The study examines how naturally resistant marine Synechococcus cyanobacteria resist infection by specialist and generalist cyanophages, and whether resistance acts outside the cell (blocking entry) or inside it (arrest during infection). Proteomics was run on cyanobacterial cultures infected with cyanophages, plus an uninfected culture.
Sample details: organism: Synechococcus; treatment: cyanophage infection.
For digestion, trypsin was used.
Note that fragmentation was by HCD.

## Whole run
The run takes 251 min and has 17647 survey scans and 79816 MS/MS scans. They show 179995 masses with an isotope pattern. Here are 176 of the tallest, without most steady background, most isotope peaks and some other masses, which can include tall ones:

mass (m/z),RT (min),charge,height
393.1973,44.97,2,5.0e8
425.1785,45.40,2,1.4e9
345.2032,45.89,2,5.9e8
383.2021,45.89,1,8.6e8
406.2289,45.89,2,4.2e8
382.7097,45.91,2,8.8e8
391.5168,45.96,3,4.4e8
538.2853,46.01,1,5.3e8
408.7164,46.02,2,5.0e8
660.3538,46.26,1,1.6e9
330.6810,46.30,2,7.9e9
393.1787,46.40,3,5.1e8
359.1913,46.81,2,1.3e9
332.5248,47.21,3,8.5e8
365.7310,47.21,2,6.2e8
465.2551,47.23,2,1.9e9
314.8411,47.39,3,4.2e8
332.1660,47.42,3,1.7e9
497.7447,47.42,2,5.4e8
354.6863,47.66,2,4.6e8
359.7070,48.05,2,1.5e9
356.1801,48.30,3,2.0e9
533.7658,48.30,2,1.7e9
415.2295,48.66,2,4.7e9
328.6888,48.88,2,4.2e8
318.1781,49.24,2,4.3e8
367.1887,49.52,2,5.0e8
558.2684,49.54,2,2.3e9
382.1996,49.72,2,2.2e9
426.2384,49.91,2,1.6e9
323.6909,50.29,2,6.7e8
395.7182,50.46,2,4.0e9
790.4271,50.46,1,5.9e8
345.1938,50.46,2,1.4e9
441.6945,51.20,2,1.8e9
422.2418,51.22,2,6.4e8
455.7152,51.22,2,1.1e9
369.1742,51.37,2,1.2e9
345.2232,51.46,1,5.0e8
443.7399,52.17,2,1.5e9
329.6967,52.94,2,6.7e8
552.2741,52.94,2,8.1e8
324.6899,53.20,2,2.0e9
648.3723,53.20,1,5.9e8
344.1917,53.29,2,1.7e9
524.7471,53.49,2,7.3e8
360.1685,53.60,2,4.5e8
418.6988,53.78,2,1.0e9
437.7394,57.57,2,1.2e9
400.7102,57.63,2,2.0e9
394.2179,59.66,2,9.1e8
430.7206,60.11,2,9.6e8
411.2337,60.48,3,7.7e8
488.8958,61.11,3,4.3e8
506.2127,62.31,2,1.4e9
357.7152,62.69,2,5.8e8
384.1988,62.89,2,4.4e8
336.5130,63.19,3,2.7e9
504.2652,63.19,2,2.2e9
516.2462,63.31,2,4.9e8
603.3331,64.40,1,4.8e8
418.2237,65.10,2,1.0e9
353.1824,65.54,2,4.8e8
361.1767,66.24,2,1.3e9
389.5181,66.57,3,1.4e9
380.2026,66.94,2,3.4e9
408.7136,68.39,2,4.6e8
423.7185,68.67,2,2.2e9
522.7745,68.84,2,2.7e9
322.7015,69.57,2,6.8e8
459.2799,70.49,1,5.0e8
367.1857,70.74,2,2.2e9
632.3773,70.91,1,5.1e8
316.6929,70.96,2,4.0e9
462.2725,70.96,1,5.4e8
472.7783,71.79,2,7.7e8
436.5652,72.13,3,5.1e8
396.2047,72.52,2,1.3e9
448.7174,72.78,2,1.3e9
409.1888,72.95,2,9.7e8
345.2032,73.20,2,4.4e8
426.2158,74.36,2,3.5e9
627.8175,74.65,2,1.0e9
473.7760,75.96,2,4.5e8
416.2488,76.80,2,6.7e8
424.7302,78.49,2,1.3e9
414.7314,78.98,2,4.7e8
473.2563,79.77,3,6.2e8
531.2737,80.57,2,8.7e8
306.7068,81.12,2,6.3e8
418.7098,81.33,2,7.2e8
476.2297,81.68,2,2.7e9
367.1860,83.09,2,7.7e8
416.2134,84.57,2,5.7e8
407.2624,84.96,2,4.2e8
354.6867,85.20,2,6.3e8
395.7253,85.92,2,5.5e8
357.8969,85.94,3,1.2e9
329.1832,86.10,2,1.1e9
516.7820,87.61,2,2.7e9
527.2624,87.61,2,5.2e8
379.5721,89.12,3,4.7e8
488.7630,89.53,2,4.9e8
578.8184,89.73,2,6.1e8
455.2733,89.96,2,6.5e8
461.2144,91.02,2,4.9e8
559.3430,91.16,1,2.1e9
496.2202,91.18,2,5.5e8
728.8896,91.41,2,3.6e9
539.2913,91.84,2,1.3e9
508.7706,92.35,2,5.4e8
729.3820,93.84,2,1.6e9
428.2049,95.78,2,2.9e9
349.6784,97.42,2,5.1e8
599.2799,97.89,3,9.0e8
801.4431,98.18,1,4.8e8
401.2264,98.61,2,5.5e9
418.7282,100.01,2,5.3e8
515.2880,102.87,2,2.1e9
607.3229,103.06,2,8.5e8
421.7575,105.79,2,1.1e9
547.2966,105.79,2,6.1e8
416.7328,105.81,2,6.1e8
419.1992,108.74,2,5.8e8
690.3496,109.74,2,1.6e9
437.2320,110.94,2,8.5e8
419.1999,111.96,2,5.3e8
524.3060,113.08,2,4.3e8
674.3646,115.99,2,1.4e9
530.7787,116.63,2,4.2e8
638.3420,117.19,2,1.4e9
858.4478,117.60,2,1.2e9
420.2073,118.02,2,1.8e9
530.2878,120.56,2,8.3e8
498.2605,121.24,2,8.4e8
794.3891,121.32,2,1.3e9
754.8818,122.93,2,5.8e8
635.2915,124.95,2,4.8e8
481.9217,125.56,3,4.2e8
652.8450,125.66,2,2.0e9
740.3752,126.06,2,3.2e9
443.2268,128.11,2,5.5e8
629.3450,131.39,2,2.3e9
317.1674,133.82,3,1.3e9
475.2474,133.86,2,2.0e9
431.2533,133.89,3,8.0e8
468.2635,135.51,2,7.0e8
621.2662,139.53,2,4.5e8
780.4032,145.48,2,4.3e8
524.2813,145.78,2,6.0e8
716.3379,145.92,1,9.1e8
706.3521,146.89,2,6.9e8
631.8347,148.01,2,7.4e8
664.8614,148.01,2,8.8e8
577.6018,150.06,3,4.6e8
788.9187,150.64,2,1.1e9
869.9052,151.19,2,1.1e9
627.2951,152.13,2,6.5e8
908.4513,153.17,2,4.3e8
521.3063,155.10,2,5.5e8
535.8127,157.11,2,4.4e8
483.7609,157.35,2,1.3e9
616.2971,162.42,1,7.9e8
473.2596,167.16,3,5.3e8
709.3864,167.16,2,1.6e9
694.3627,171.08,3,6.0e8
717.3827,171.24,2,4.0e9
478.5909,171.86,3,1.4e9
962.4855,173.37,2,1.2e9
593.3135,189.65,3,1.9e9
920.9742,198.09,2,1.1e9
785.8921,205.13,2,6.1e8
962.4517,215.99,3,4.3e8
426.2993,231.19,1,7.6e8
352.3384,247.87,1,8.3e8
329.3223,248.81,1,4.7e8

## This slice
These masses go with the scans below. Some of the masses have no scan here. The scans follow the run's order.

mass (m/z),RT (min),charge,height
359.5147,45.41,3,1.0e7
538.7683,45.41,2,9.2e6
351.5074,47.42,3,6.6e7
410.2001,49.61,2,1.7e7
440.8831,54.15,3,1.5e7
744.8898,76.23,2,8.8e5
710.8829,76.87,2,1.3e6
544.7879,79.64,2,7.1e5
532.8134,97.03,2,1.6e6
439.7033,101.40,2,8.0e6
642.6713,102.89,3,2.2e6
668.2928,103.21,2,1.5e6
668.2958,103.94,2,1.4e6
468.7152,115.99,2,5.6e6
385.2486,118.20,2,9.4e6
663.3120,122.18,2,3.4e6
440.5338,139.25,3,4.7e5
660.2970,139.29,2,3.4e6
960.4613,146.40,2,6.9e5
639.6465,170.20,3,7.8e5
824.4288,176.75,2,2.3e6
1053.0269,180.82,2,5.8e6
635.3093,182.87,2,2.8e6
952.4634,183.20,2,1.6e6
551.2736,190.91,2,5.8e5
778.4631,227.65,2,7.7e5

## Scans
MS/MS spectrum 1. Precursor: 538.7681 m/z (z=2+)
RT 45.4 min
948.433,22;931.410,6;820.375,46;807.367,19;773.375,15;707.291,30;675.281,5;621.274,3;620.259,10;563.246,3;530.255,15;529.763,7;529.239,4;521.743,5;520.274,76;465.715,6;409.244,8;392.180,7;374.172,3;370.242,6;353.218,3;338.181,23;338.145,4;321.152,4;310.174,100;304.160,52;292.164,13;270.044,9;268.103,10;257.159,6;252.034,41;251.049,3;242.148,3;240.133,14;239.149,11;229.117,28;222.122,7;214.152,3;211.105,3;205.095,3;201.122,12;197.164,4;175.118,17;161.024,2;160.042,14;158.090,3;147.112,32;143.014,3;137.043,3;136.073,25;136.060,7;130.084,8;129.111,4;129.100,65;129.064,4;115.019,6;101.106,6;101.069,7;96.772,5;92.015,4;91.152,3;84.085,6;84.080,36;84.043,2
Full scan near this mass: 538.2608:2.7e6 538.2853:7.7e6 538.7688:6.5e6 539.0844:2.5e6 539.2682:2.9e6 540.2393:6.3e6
Top hit: KQLSGSGDER
Reliability: 99%
Annotation:
175.118 y1
304.160 y2
620.259 y6
707.291 y7
820.375 y8
948.433 y9
257.159 b2
370.242 b3
773.375 b8
158.090 y1-NH3
931.410 y9-NH3
465.715 y9-H2O^2+
239.149 b2-H2O
240.133 b2-NH3
353.218 b3-NH3
292.164 b6-H2O^2+
101.106 a1
529.763 prec-H2O^2+
530.255 prec-NH3^2+
84.043 E-H2O immonium
84.080 K-NH3 immonium
101.069 Q immonium

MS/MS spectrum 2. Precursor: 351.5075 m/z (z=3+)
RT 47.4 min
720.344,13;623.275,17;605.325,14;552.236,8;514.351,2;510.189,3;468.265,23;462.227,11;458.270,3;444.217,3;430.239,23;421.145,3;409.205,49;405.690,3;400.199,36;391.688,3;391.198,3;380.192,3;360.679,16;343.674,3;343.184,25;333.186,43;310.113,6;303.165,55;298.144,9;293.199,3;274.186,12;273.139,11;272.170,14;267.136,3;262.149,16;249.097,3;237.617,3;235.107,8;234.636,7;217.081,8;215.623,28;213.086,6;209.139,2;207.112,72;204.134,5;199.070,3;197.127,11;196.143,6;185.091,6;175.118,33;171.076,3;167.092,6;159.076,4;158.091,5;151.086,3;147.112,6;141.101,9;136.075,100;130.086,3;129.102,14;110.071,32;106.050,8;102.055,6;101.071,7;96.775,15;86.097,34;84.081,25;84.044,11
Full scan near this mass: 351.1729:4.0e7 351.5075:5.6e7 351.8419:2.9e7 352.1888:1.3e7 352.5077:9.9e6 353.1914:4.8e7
Top hit: LEHGDAPASR
Reliability: 99%
Annotation:
175.118 y1
262.149 y2
333.186 y3
430.239 y4
215.623 y4^2+
405.690 y8^2+
380.192 b3
552.236 b5
623.275 b6
158.091 y1-NH3
207.112 y4-NH3^2+
310.113 HGD internal
84.044 E-H2O immonium
86.097 L/I immonium
102.055 E immonium
110.071 H immonium

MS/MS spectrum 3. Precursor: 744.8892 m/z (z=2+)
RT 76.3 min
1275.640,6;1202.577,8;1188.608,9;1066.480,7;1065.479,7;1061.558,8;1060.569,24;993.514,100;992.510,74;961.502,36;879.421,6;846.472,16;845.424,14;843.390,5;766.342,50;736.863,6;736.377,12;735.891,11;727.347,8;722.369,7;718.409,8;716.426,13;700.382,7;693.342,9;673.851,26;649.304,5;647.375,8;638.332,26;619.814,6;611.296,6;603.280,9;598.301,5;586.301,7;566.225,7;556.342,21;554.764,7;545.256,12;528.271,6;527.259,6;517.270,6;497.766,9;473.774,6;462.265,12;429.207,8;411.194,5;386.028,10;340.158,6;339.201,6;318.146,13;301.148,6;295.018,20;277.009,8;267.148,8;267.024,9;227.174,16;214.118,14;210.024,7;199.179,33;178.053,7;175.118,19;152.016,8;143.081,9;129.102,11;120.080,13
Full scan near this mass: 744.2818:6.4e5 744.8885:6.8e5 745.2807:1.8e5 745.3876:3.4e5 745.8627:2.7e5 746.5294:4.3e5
Top hit: AAASQVDQAK(cam)SSLR
Reliability: 90%
Annotation:
175.118 y1
462.265 y4
647.375 y5
718.409 y6
846.472 y7
961.502 y8
1060.569 y9
638.332 y11^2+
673.851 y12^2+
143.081 b2
214.118 b3
301.148 b4
429.207 b5
528.271 b6
586.301 y10-NH3^2+
411.194 b5-H2O
736.377 prec-NH3^2+

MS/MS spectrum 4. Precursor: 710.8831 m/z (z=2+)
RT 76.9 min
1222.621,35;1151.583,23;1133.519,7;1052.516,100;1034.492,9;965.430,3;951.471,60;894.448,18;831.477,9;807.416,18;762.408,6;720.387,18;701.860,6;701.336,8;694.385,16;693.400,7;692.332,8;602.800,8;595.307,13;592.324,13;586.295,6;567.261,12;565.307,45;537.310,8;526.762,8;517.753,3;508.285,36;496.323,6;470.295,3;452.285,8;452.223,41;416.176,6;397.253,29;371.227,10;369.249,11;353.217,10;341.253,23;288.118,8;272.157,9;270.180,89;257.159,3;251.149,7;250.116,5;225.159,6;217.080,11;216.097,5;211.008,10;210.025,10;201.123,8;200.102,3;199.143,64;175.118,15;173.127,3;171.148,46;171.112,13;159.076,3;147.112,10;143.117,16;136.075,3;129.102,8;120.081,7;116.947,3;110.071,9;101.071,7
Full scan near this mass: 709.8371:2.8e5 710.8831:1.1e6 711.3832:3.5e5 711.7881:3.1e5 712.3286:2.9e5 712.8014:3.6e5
Top hit: unassigned

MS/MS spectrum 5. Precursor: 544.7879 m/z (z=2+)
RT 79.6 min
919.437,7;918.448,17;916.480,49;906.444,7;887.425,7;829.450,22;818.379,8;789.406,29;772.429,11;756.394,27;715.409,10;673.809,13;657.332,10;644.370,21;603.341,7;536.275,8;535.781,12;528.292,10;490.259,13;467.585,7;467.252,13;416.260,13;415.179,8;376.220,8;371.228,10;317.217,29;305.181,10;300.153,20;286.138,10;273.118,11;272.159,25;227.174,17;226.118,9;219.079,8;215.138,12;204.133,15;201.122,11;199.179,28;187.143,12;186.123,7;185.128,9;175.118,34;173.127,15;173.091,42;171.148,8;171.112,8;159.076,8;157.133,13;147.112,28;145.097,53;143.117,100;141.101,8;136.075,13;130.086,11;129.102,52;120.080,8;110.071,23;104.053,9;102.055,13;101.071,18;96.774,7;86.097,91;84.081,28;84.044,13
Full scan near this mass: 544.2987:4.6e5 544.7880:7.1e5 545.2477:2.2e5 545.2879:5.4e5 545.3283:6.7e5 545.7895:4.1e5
Top hit: TASGGAVEGIAR
Reliability: 99%
Annotation:
175.118 y1
416.260 y4
644.370 y6
715.409 y7
772.429 y8
829.450 y9
916.480 y10
173.091 b2
145.097 a2
535.781 prec-H2O^2+
536.275 prec-NH3^2+
273.118 ASGG internal
286.138 VEG internal
300.153 AVE internal
84.044 E-H2O immonium
86.097 L/I immonium
102.055 E immonium

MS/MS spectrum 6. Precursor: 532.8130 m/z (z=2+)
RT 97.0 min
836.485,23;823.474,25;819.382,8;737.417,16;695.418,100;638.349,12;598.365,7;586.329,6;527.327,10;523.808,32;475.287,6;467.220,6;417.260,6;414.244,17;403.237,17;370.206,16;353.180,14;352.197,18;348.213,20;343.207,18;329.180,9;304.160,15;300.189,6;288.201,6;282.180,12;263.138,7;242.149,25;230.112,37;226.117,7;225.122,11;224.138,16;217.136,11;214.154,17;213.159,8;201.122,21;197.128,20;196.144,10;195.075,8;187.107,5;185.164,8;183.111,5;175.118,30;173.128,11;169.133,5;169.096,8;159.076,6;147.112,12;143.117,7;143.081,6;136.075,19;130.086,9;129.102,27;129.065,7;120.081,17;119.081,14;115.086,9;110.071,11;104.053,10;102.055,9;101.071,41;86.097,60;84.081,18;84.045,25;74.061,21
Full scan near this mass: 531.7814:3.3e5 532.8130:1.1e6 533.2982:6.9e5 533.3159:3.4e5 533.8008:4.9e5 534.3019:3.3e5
Top hit: QLQPALAPAR
Reliability: 99%
Annotation:
175.118 y1
343.207 y3
414.244 y4
527.327 y5
598.365 y6
695.418 y7
348.213 y7^2+
823.474 y8
242.149 b2
370.206 b3
224.138 b2-H2O
225.122 b2-NH3
352.197 b3-H2O
353.180 b3-NH3
101.071 a1
214.154 a2
523.808 prec-H2O^2+
169.096 PA internal
226.117 QP internal
282.180 PAL internal
84.045 Q-NH3 immonium
86.097 L/I immonium
Likely interfering peptide: TQVVYSQIK (2+), giving y1 147.112, b2 230.112, b3 329.180, y4 475.287, y5 638.349, y6 737.417, y7 836.485

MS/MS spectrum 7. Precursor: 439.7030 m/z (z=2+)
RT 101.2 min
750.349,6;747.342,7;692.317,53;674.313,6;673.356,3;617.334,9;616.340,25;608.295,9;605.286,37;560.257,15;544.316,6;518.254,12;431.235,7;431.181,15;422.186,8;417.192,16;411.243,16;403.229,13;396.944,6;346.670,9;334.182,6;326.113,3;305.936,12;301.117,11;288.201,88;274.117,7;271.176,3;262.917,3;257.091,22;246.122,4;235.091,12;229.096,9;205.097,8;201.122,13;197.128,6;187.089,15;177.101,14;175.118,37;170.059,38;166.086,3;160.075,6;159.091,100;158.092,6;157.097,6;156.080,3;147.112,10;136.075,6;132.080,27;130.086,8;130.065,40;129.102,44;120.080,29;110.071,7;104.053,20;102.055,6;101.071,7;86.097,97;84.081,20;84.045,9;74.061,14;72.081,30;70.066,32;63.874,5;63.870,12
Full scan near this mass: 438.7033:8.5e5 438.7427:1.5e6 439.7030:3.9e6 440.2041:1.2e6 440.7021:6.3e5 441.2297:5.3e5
Top hit: WSSDDLR
Reliability: 99%
Annotation:
175.118 y1
288.201 y2
403.229 y3
518.254 y4
605.286 y5
692.317 y6
274.117 b2
158.092 y1-NH3
271.176 y2-NH3
674.313 y6-H2O
246.122 a2
86.097 L/I immonium
159.091 W immonium

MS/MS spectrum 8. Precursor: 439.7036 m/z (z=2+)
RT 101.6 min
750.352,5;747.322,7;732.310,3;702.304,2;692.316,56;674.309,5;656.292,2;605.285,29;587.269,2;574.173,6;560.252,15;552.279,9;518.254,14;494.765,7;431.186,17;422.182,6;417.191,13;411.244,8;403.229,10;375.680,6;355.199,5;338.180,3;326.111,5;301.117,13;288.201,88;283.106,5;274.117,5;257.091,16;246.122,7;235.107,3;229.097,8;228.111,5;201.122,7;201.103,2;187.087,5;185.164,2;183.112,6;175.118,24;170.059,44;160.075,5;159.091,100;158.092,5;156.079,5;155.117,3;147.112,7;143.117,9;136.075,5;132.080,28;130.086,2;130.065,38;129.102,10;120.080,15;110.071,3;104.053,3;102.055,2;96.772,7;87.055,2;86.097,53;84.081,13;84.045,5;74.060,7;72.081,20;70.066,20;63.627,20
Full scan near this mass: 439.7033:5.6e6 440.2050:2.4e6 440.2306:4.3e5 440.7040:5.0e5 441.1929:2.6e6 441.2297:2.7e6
Same precursor as scan 7 and at about the same time. Shared peaks include scan 7's b2, y1, y2, y3, y4, y5 and y6.
Top hit: WSSDDLR
Reliability: 99%
Annotation:
175.118 y1
288.201 y2
403.229 y3
518.254 y4
605.285 y5
692.316 y6
274.117 b2
158.092 y1-NH3
587.269 y5-H2O
674.309 y6-H2O
246.122 a2
431.186 prec-NH3^2+
86.097 L/I immonium
159.091 W immonium

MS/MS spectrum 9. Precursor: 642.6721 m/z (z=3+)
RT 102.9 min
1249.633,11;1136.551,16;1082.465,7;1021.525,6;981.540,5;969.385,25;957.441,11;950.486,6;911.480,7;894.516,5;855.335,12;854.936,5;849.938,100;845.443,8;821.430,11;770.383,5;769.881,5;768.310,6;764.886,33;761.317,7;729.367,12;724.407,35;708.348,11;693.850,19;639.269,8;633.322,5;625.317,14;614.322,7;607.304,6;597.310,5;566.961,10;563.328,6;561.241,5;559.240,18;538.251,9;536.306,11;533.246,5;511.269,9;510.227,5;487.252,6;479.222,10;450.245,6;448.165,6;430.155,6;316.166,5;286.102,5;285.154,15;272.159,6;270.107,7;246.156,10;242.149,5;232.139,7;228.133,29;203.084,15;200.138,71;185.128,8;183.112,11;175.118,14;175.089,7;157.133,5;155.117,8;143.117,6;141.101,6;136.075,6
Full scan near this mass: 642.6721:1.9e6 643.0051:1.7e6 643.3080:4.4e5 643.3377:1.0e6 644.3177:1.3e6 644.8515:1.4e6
Top hit: NIGIAAHIDAGK(cam)TTTTER
Reliability: 75%
Annotation:
175.118 y1
607.304 y5
708.348 y6
950.486 y8
1021.525 y9
511.269 y9^2+
1136.551 y10
1249.633 y11
625.317 y11^2+
693.850 y12^2+
729.367 y13^2+
764.886 y14^2+
821.430 y15^2+
849.938 y16^2+
566.961 y16^3+
228.133 b2
285.154 b3
200.138 a2
157.133 IA-CO internal
185.128 IA internal
242.149 GIA internal

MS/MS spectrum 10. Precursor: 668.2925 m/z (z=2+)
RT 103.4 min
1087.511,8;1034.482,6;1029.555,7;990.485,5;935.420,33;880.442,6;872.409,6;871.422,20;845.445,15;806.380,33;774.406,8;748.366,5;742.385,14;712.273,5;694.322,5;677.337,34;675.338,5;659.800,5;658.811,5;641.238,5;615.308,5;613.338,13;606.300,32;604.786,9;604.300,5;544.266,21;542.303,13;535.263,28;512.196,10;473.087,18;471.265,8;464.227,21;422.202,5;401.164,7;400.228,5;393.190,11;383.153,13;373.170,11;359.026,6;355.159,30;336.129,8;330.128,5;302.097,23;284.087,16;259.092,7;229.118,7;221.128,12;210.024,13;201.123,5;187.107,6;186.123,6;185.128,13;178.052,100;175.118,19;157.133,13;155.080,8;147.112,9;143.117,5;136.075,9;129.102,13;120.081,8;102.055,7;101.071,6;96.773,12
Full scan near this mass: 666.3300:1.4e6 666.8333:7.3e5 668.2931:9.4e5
Top hit: EGDVEEAAAAAM(ox)R
Reliability: 99%
Annotation:
175.118 y1
393.190 y3
464.227 y4
535.263 y5
606.300 y6
677.337 y7
806.380 y8
935.420 y9
1034.482 y10
302.097 b3
401.164 b4
400.228 y4-CH4SO
471.265 y5-CH4SO
542.303 y6-CH4SO
613.338 y7-CH4SO
742.385 y8-CH4SO
871.422 y9-CH4SO
284.087 b3-H2O
383.153 b4-H2O
512.196 b5-H2O
641.238 b6-H2O
712.273 b7-H2O
102.055 a1
373.170 a4
330.128 EEA internal

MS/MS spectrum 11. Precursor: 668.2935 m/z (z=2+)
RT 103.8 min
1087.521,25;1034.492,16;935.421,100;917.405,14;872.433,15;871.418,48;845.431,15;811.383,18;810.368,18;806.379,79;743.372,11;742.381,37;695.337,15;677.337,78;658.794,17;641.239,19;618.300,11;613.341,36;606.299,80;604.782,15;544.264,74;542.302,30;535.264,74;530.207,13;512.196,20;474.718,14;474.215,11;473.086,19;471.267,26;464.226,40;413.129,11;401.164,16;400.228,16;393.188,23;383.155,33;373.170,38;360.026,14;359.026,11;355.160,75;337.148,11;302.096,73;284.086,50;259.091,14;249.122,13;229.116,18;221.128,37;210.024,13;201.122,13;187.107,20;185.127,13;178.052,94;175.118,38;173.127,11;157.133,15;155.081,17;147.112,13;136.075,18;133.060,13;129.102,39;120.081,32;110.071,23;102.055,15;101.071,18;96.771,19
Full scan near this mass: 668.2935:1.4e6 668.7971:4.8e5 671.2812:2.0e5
Same precursor as scan 10 and at about the same time. Shared peaks include that scan's y3, y4, y5, y6, y7, y8, y9 and y10.
Top hit: EGDVEEAAAAAM(ox)R
Reliability: 99%
Annotation:
175.118 y1
393.188 y3
464.226 y4
535.264 y5
606.299 y6
677.337 y7
806.379 y8
935.421 y9
1034.492 y10
302.096 b3
401.164 b4
530.207 b5
400.228 y4-CH4SO
471.267 y5-CH4SO
542.302 y6-CH4SO
613.341 y7-CH4SO
742.381 y8-CH4SO
871.418 y9-CH4SO
917.405 y9-H2O
284.086 b3-H2O
383.155 b4-H2O
512.196 b5-H2O
641.239 b6-H2O
102.055 a1
373.170 a4
201.122 VE-CO internal
229.116 VE internal
259.091 EE internal

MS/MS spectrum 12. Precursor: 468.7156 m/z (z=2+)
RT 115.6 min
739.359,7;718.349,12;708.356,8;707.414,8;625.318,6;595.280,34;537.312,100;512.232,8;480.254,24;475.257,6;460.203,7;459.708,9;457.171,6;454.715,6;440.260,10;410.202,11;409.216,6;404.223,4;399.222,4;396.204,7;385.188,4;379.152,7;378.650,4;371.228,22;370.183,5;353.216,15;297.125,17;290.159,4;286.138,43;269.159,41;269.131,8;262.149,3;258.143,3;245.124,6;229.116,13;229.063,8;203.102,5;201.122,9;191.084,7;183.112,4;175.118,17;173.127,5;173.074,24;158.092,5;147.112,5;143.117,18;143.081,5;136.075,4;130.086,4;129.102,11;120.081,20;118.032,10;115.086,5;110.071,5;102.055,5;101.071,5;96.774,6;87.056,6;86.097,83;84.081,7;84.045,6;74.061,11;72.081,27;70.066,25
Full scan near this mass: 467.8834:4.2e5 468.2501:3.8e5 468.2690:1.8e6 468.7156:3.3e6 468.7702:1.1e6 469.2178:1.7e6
Top hit: unidentified

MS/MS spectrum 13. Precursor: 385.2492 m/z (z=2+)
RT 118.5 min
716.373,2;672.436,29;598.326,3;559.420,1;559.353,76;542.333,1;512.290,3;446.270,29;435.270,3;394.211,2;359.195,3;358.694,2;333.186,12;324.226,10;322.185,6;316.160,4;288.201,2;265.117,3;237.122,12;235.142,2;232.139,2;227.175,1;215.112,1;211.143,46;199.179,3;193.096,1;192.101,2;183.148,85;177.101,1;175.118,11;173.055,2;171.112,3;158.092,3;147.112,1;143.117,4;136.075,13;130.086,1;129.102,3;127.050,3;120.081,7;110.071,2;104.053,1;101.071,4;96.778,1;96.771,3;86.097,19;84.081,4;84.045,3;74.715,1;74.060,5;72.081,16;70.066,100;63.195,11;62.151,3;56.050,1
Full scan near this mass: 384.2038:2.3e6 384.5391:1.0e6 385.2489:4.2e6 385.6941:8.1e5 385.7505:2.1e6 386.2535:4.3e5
Top hit: PLLLTGR
Reliability: 99%
Annotation:
175.118 y1
232.139 y2
333.186 y3
446.270 y4
559.353 y5
672.436 y6
211.143 b2
324.226 b3
158.092 y1-NH3
215.112 y2-NH3
316.160 y3-NH3
183.148 a2
199.179 LL-CO internal
227.175 LL internal
70.066 P immonium
74.060 T immonium
86.097 L/I immonium

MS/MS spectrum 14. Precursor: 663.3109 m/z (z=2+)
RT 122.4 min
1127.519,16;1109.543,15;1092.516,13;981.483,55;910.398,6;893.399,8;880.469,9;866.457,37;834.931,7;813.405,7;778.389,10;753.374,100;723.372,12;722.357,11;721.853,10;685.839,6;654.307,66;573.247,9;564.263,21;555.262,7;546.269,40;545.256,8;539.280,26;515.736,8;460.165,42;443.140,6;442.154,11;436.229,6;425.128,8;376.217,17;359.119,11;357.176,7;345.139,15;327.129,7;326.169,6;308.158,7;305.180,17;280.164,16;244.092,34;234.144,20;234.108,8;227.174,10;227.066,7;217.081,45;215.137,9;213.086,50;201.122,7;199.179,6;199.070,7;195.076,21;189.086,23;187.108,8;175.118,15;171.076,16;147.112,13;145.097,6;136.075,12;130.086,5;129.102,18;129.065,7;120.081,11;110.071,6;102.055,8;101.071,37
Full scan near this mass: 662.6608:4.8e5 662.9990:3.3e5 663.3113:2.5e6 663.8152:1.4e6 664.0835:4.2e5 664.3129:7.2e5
Top hit: TDQDIVDYAASK
Reliability: 99%
Annotation:
147.112 y1
234.144 y2
305.180 y3
376.217 y4
539.280 y5
654.307 y6
753.374 y7
866.457 y8
981.483 y9
1109.543 y10
217.081 b2
345.139 b3
460.165 b4
573.247 b5
129.102 y1-H2O
130.086 y1-NH3
1092.516 y10-NH3
546.269 y10-H2O^2+
199.070 b2-H2O
327.129 b3-H2O
442.154 b4-H2O
443.140 b4-NH3
189.086 a2
545.256 a5
244.092 DQ internal
357.176 QDI internal
359.119 DQD internal
101.071 Q immonium
136.075 Y immonium

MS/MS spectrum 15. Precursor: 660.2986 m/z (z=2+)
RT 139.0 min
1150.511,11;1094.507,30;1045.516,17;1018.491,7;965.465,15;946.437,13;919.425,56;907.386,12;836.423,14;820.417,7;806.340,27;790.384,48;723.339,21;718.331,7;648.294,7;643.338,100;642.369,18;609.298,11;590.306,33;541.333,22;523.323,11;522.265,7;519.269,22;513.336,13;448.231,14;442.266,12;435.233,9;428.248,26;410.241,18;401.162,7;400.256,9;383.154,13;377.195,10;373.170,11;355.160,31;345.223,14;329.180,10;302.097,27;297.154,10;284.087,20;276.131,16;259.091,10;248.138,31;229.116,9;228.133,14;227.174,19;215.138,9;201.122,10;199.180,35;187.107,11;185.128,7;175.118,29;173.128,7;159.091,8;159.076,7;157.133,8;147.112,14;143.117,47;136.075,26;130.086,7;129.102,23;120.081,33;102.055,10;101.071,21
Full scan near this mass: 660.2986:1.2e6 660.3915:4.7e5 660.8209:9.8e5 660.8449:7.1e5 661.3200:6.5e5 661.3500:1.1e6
Compared with scan 10, this peptide measures about 15.99 Da lighter. Recurring here: scan 10's b3, b4 and y1. Shifted by that mass: that scan's y3 to 377.195, y4 to 448.231, y5 to 519.269, y6 to 590.306, y8 to 790.384.
Top hit: EGDVEEAAAAAMR
Reliability: 99%
Annotation:
175.118 y1
377.195 y3
448.231 y4
519.269 y5
590.306 y6
790.384 y8
919.425 y9
1018.491 y10
302.097 b3
401.162 b4
284.087 b3-H2O
383.154 b4-H2O
102.055 a1
159.076 a2
373.170 a4
Likely interfering peptide: LLEELNSSPYR (2+), giving b2 227.174, y3 435.233, y4 522.265, y5 609.298, y6 723.339, y7 836.423, y8 965.465, y9 1094.507

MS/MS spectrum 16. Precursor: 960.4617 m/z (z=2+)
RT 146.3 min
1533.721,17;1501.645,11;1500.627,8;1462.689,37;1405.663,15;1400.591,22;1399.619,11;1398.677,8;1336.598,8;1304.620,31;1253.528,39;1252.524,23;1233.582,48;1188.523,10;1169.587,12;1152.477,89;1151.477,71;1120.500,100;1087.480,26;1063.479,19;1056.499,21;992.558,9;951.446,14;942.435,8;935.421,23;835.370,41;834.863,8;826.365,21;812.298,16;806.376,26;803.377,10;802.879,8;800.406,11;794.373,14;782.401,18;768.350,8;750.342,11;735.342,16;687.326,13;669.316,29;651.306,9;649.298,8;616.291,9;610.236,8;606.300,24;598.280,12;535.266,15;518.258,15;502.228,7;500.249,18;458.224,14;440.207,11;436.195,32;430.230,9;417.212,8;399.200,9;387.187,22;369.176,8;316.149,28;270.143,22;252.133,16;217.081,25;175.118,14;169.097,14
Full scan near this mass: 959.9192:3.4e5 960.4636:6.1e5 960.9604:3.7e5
Top hit: SEVAAGTALGQEAEAVM(ox)NR
Reliability: 99%
Annotation:
175.118 y1
436.195 y3
535.266 y4
606.300 y5
735.342 y6
806.376 y7
935.421 y8
1063.479 y9
1120.500 y10
1233.582 y11
1304.620 y12
1405.663 y13
1462.689 y14
1533.721 y15
802.879 y16^2+
217.081 b2
316.149 b3
387.187 b4
458.224 b5
616.291 b7
687.326 b8
800.406 b9
1056.499 y10-CH4SO
1169.587 y11-CH4SO
794.373 y16-NH3^2+
369.176 b4-H2O
440.207 b5-H2O
598.280 b7-H2O
669.316 b8-H2O
782.401 b9-H2O
430.230 a5
951.446 prec-H2O^2+
803.377 y16^2+ isotope
Likely interfering peptide: YSPATFTPEISDQM(ox)C(cam)R (2+), giving b7 768.350, y6 812.298, y9 1151.477, y10 1252.524

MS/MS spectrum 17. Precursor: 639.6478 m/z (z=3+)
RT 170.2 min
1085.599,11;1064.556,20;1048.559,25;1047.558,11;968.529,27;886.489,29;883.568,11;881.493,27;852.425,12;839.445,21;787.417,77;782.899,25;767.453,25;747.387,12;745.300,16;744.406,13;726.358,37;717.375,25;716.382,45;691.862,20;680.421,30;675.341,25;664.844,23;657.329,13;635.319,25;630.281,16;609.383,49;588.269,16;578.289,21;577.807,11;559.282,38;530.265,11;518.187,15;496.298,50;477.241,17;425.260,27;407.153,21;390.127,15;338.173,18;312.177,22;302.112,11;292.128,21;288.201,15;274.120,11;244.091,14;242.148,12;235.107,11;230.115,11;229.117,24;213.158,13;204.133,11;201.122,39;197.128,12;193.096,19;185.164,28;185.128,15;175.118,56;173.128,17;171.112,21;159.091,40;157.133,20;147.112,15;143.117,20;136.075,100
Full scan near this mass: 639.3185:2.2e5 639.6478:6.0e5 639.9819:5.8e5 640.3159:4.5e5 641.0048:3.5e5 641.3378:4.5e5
Top hit: QDYQIDWSNSALAIHR
Reliability: 99%
Annotation:
175.118 y1
312.177 y2
425.260 y3
496.298 y4
609.383 y5
680.421 y6
767.453 y7
881.493 y8
968.529 y9
577.807 y10^2+
635.319 y11^2+
691.862 y12^2+
244.091 b2
407.153 b3
390.127 b3-NH3
518.187 b4-NH3
630.281 b5-H2O
136.075 Y immonium
159.091 W immonium

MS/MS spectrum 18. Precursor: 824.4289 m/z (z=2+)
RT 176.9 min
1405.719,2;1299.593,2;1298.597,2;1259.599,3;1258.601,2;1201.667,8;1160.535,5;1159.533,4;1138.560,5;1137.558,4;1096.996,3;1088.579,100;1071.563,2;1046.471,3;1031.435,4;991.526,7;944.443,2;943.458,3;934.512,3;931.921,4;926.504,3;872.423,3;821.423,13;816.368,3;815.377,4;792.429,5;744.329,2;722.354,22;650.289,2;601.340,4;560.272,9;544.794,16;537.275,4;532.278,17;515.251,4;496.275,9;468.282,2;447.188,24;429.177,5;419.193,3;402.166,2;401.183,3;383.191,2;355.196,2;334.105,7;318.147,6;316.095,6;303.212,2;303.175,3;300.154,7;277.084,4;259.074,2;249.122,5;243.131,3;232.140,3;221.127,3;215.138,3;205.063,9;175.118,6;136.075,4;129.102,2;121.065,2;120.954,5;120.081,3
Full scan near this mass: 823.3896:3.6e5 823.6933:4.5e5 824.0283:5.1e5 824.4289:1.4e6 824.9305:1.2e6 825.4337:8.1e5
Top hit: LEGM(ox)LPGLVGQSFAGR
Reliability: 99%
Annotation:
175.118 y1
232.140 y2
303.175 y3
537.275 y5
722.354 y7
821.423 y8
934.512 y9
991.526 y10
1088.579 y11
544.794 y11^2+
1201.667 y12
601.340 y12^2+
1405.719 y14
243.131 b2
300.154 b3
447.188 b4
560.272 b5
926.504 b9
1071.563 y11-NH3
383.191 b4-CH4SO
429.177 b4-H2O
496.275 b5-CH4SO
215.138 a2
419.193 a4
532.278 a5
792.429 prec-CH4SO^2+
205.063 GM(ox) internal
316.095 EGM(ox)-H2O internal
318.147 GM(ox)L internal
334.105 EGM(ox) internal
120.081 F immonium

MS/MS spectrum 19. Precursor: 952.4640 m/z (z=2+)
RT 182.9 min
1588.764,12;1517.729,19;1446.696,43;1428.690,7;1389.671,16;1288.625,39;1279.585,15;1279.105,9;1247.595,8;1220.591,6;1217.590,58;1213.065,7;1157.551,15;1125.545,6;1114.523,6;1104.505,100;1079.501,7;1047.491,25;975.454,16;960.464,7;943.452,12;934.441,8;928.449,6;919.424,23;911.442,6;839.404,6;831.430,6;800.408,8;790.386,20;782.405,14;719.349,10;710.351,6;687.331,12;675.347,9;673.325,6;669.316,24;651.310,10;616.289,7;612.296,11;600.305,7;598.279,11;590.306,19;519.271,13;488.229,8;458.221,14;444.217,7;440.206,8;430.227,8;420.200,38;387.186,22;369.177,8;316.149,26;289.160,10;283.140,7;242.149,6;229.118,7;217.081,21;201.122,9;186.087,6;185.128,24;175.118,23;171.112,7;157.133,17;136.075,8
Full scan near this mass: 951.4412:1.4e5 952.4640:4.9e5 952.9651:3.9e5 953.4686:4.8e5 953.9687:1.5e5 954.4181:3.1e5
Against scan 16, the neutral mass is about 16.00 Da lighter. The peaks in common include that scan's b2, b3, b4, b5, b7, b8, b9 and y1. Shifted by that mass: scan 16's y3 to 420.200, y4 to 519.271, y5 to 590.306, y6 to 719.349, y7 to 790.386.
Top hit: SEVAAGTALGQEAEAVMNR
Reliability: 99%
Annotation:
175.118 y1
289.160 y2
420.200 y3
519.271 y4
590.306 y5
719.349 y6
790.386 y7
919.424 y8
1047.491 y9
1104.505 y10
1217.590 y11
1288.625 y12
1389.671 y13
1446.696 y14
1517.729 y15
1588.764 y16
217.081 b2
316.149 b3
387.186 b4
458.221 b5
616.289 b7
687.331 b8
800.408 b9
1114.523 b12
1428.690 y14-H2O
369.177 b4-H2O
440.206 b5-H2O
598.279 b7-H2O
669.316 b8-H2O
782.405 b9-H2O
430.227 a5
943.452 prec-H2O^2+
157.133 AL-CO internal
171.112 VA internal
185.128 AL internal
186.087 GQ internal
201.122 EV-CO internal
229.118 EV internal
242.149 VAA internal

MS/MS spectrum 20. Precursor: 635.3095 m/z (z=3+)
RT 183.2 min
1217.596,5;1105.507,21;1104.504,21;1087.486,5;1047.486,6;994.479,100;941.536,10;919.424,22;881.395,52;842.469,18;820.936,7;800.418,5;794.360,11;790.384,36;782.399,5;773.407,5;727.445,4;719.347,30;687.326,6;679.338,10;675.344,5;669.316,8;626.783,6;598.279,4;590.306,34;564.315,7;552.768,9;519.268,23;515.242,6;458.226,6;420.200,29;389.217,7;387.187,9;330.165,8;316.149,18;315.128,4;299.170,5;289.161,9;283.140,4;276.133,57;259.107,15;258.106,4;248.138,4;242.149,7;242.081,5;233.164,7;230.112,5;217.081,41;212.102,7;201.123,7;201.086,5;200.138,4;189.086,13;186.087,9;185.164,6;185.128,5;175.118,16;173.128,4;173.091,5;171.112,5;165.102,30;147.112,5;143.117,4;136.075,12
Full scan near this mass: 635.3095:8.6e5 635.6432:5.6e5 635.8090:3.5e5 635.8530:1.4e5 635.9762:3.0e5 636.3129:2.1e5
The same neutral mass as scan 19, in a different charge state and at about the same time. The peaks in common include that scan's y4, y5, y6, y7, y8, y9, y10 and y11.
Top hit: SEVAAGTALGQEAEAVMNR
Reliability: 99%
Annotation:
175.118 y1
289.161 y2
420.200 y3
519.268 y4
590.306 y5
719.347 y6
790.384 y7
919.424 y8
1047.486 y9
1104.504 y10
1217.596 y11
217.081 b2
316.149 b3
387.187 b4
458.226 b5
515.242 b6
687.326 b8
800.418 b9
1087.486 y10-NH3
598.279 b7-H2O
669.316 b8-H2O
782.399 b9-H2O
189.086 a2
143.117 VA-CO internal
171.112 VA internal
173.091 TA internal
185.128 AL internal
186.087 GQ internal
201.086 EA internal
212.102 AGT-H2O internal
230.112 AGT internal
242.149 VAA internal
258.106 QE internal
299.170 LGQ internal
315.128 GQE internal
1105.507 y10 isotope
Likely interfering peptide: FQLSDDELFR (2+), giving b2 276.133, b3 389.217, y4 564.315, y5 679.338, y6 794.360, y7 881.395, y8 994.479

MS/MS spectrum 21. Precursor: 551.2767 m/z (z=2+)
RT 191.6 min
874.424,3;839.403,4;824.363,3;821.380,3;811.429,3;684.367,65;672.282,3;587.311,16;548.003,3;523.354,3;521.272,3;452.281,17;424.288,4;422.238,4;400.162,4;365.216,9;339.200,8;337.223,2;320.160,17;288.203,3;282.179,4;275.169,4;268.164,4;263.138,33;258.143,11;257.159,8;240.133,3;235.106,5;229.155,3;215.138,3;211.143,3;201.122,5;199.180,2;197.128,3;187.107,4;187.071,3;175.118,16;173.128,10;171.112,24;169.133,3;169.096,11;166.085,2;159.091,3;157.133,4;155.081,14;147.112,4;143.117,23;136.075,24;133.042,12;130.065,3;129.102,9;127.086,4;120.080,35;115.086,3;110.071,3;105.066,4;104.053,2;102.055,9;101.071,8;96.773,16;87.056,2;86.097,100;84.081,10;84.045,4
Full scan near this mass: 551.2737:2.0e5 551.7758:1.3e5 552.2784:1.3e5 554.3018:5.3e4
Top hit: no peptide assigned

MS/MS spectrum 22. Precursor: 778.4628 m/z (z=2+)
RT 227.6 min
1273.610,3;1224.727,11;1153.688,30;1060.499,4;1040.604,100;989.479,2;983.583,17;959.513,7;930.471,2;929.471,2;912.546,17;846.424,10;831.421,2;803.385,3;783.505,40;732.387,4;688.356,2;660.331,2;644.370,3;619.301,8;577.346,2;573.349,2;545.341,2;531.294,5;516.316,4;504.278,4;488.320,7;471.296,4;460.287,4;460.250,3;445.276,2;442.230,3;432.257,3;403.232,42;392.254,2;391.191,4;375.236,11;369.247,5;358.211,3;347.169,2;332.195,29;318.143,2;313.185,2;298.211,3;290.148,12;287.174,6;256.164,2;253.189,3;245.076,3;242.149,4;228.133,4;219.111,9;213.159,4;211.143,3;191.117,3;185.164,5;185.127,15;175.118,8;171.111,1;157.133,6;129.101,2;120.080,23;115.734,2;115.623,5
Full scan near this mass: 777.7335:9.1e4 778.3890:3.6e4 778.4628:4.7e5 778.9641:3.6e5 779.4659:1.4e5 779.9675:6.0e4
Top hit: LAFAIGAEPLITALR
Reliability: 99%
Annotation:
175.118 y1
460.287 y4
783.505 y7
392.254 y7^2+
912.546 y8
983.583 y9
1040.604 y10
1153.688 y11
577.346 y11^2+
1224.727 y12
185.127 b2
332.195 b3
403.232 b4
516.316 b5
644.370 b7
157.133 a2
375.236 a4
488.320 a5
171.111 IG internal
191.117 AF-CO internal
211.143 PL internal
219.111 AF internal
242.149 AIG internal
290.148 AFA internal
313.185 AIGA internal
120.080 F immonium
Likely interfering peptide: IVLGGPYNDVDEVLNLDLSER (3+), giving b2 213.159, y3 391.191, y4 504.278, y5 619.301, y6 732.387, y7 846.424, b9 929.471, y8 959.513

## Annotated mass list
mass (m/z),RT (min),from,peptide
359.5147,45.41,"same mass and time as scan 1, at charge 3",KQLSGSGDER
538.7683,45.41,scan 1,KQLSGSGDER
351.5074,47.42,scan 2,LEHGDAPASR
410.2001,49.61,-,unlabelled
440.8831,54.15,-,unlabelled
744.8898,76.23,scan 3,AAASQVDQAK(cam)SSLR
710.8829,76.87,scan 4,unlabelled
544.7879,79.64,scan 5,TASGGAVEGIAR
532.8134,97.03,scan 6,QLQPALAPAR
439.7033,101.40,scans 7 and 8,WSSDDLR
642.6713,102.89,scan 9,NIGIAAHIDAGK(cam)TTTTER (uncertain)
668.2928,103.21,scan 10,EGDVEEAAAAAM(ox)R
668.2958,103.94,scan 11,EGDVEEAAAAAM(ox)R
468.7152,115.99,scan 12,unlabelled
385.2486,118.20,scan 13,PLLLTGR
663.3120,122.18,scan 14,TDQDIVDYAASK
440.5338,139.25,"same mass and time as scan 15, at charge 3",EGDVEEAAAAAMR
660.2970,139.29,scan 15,EGDVEEAAAAAMR
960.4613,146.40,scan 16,SEVAAGTALGQEAEAVM(ox)NR
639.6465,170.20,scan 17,QDYQIDWSNSALAIHR
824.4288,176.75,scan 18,LEGM(ox)LPGLVGQSFAGR
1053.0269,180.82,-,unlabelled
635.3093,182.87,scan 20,SEVAAGTALGQEAEAVMNR
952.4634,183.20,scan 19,SEVAAGTALGQEAEAVMNR
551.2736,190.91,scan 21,unlabelled
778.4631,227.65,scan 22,LAFAIGAEPLITALR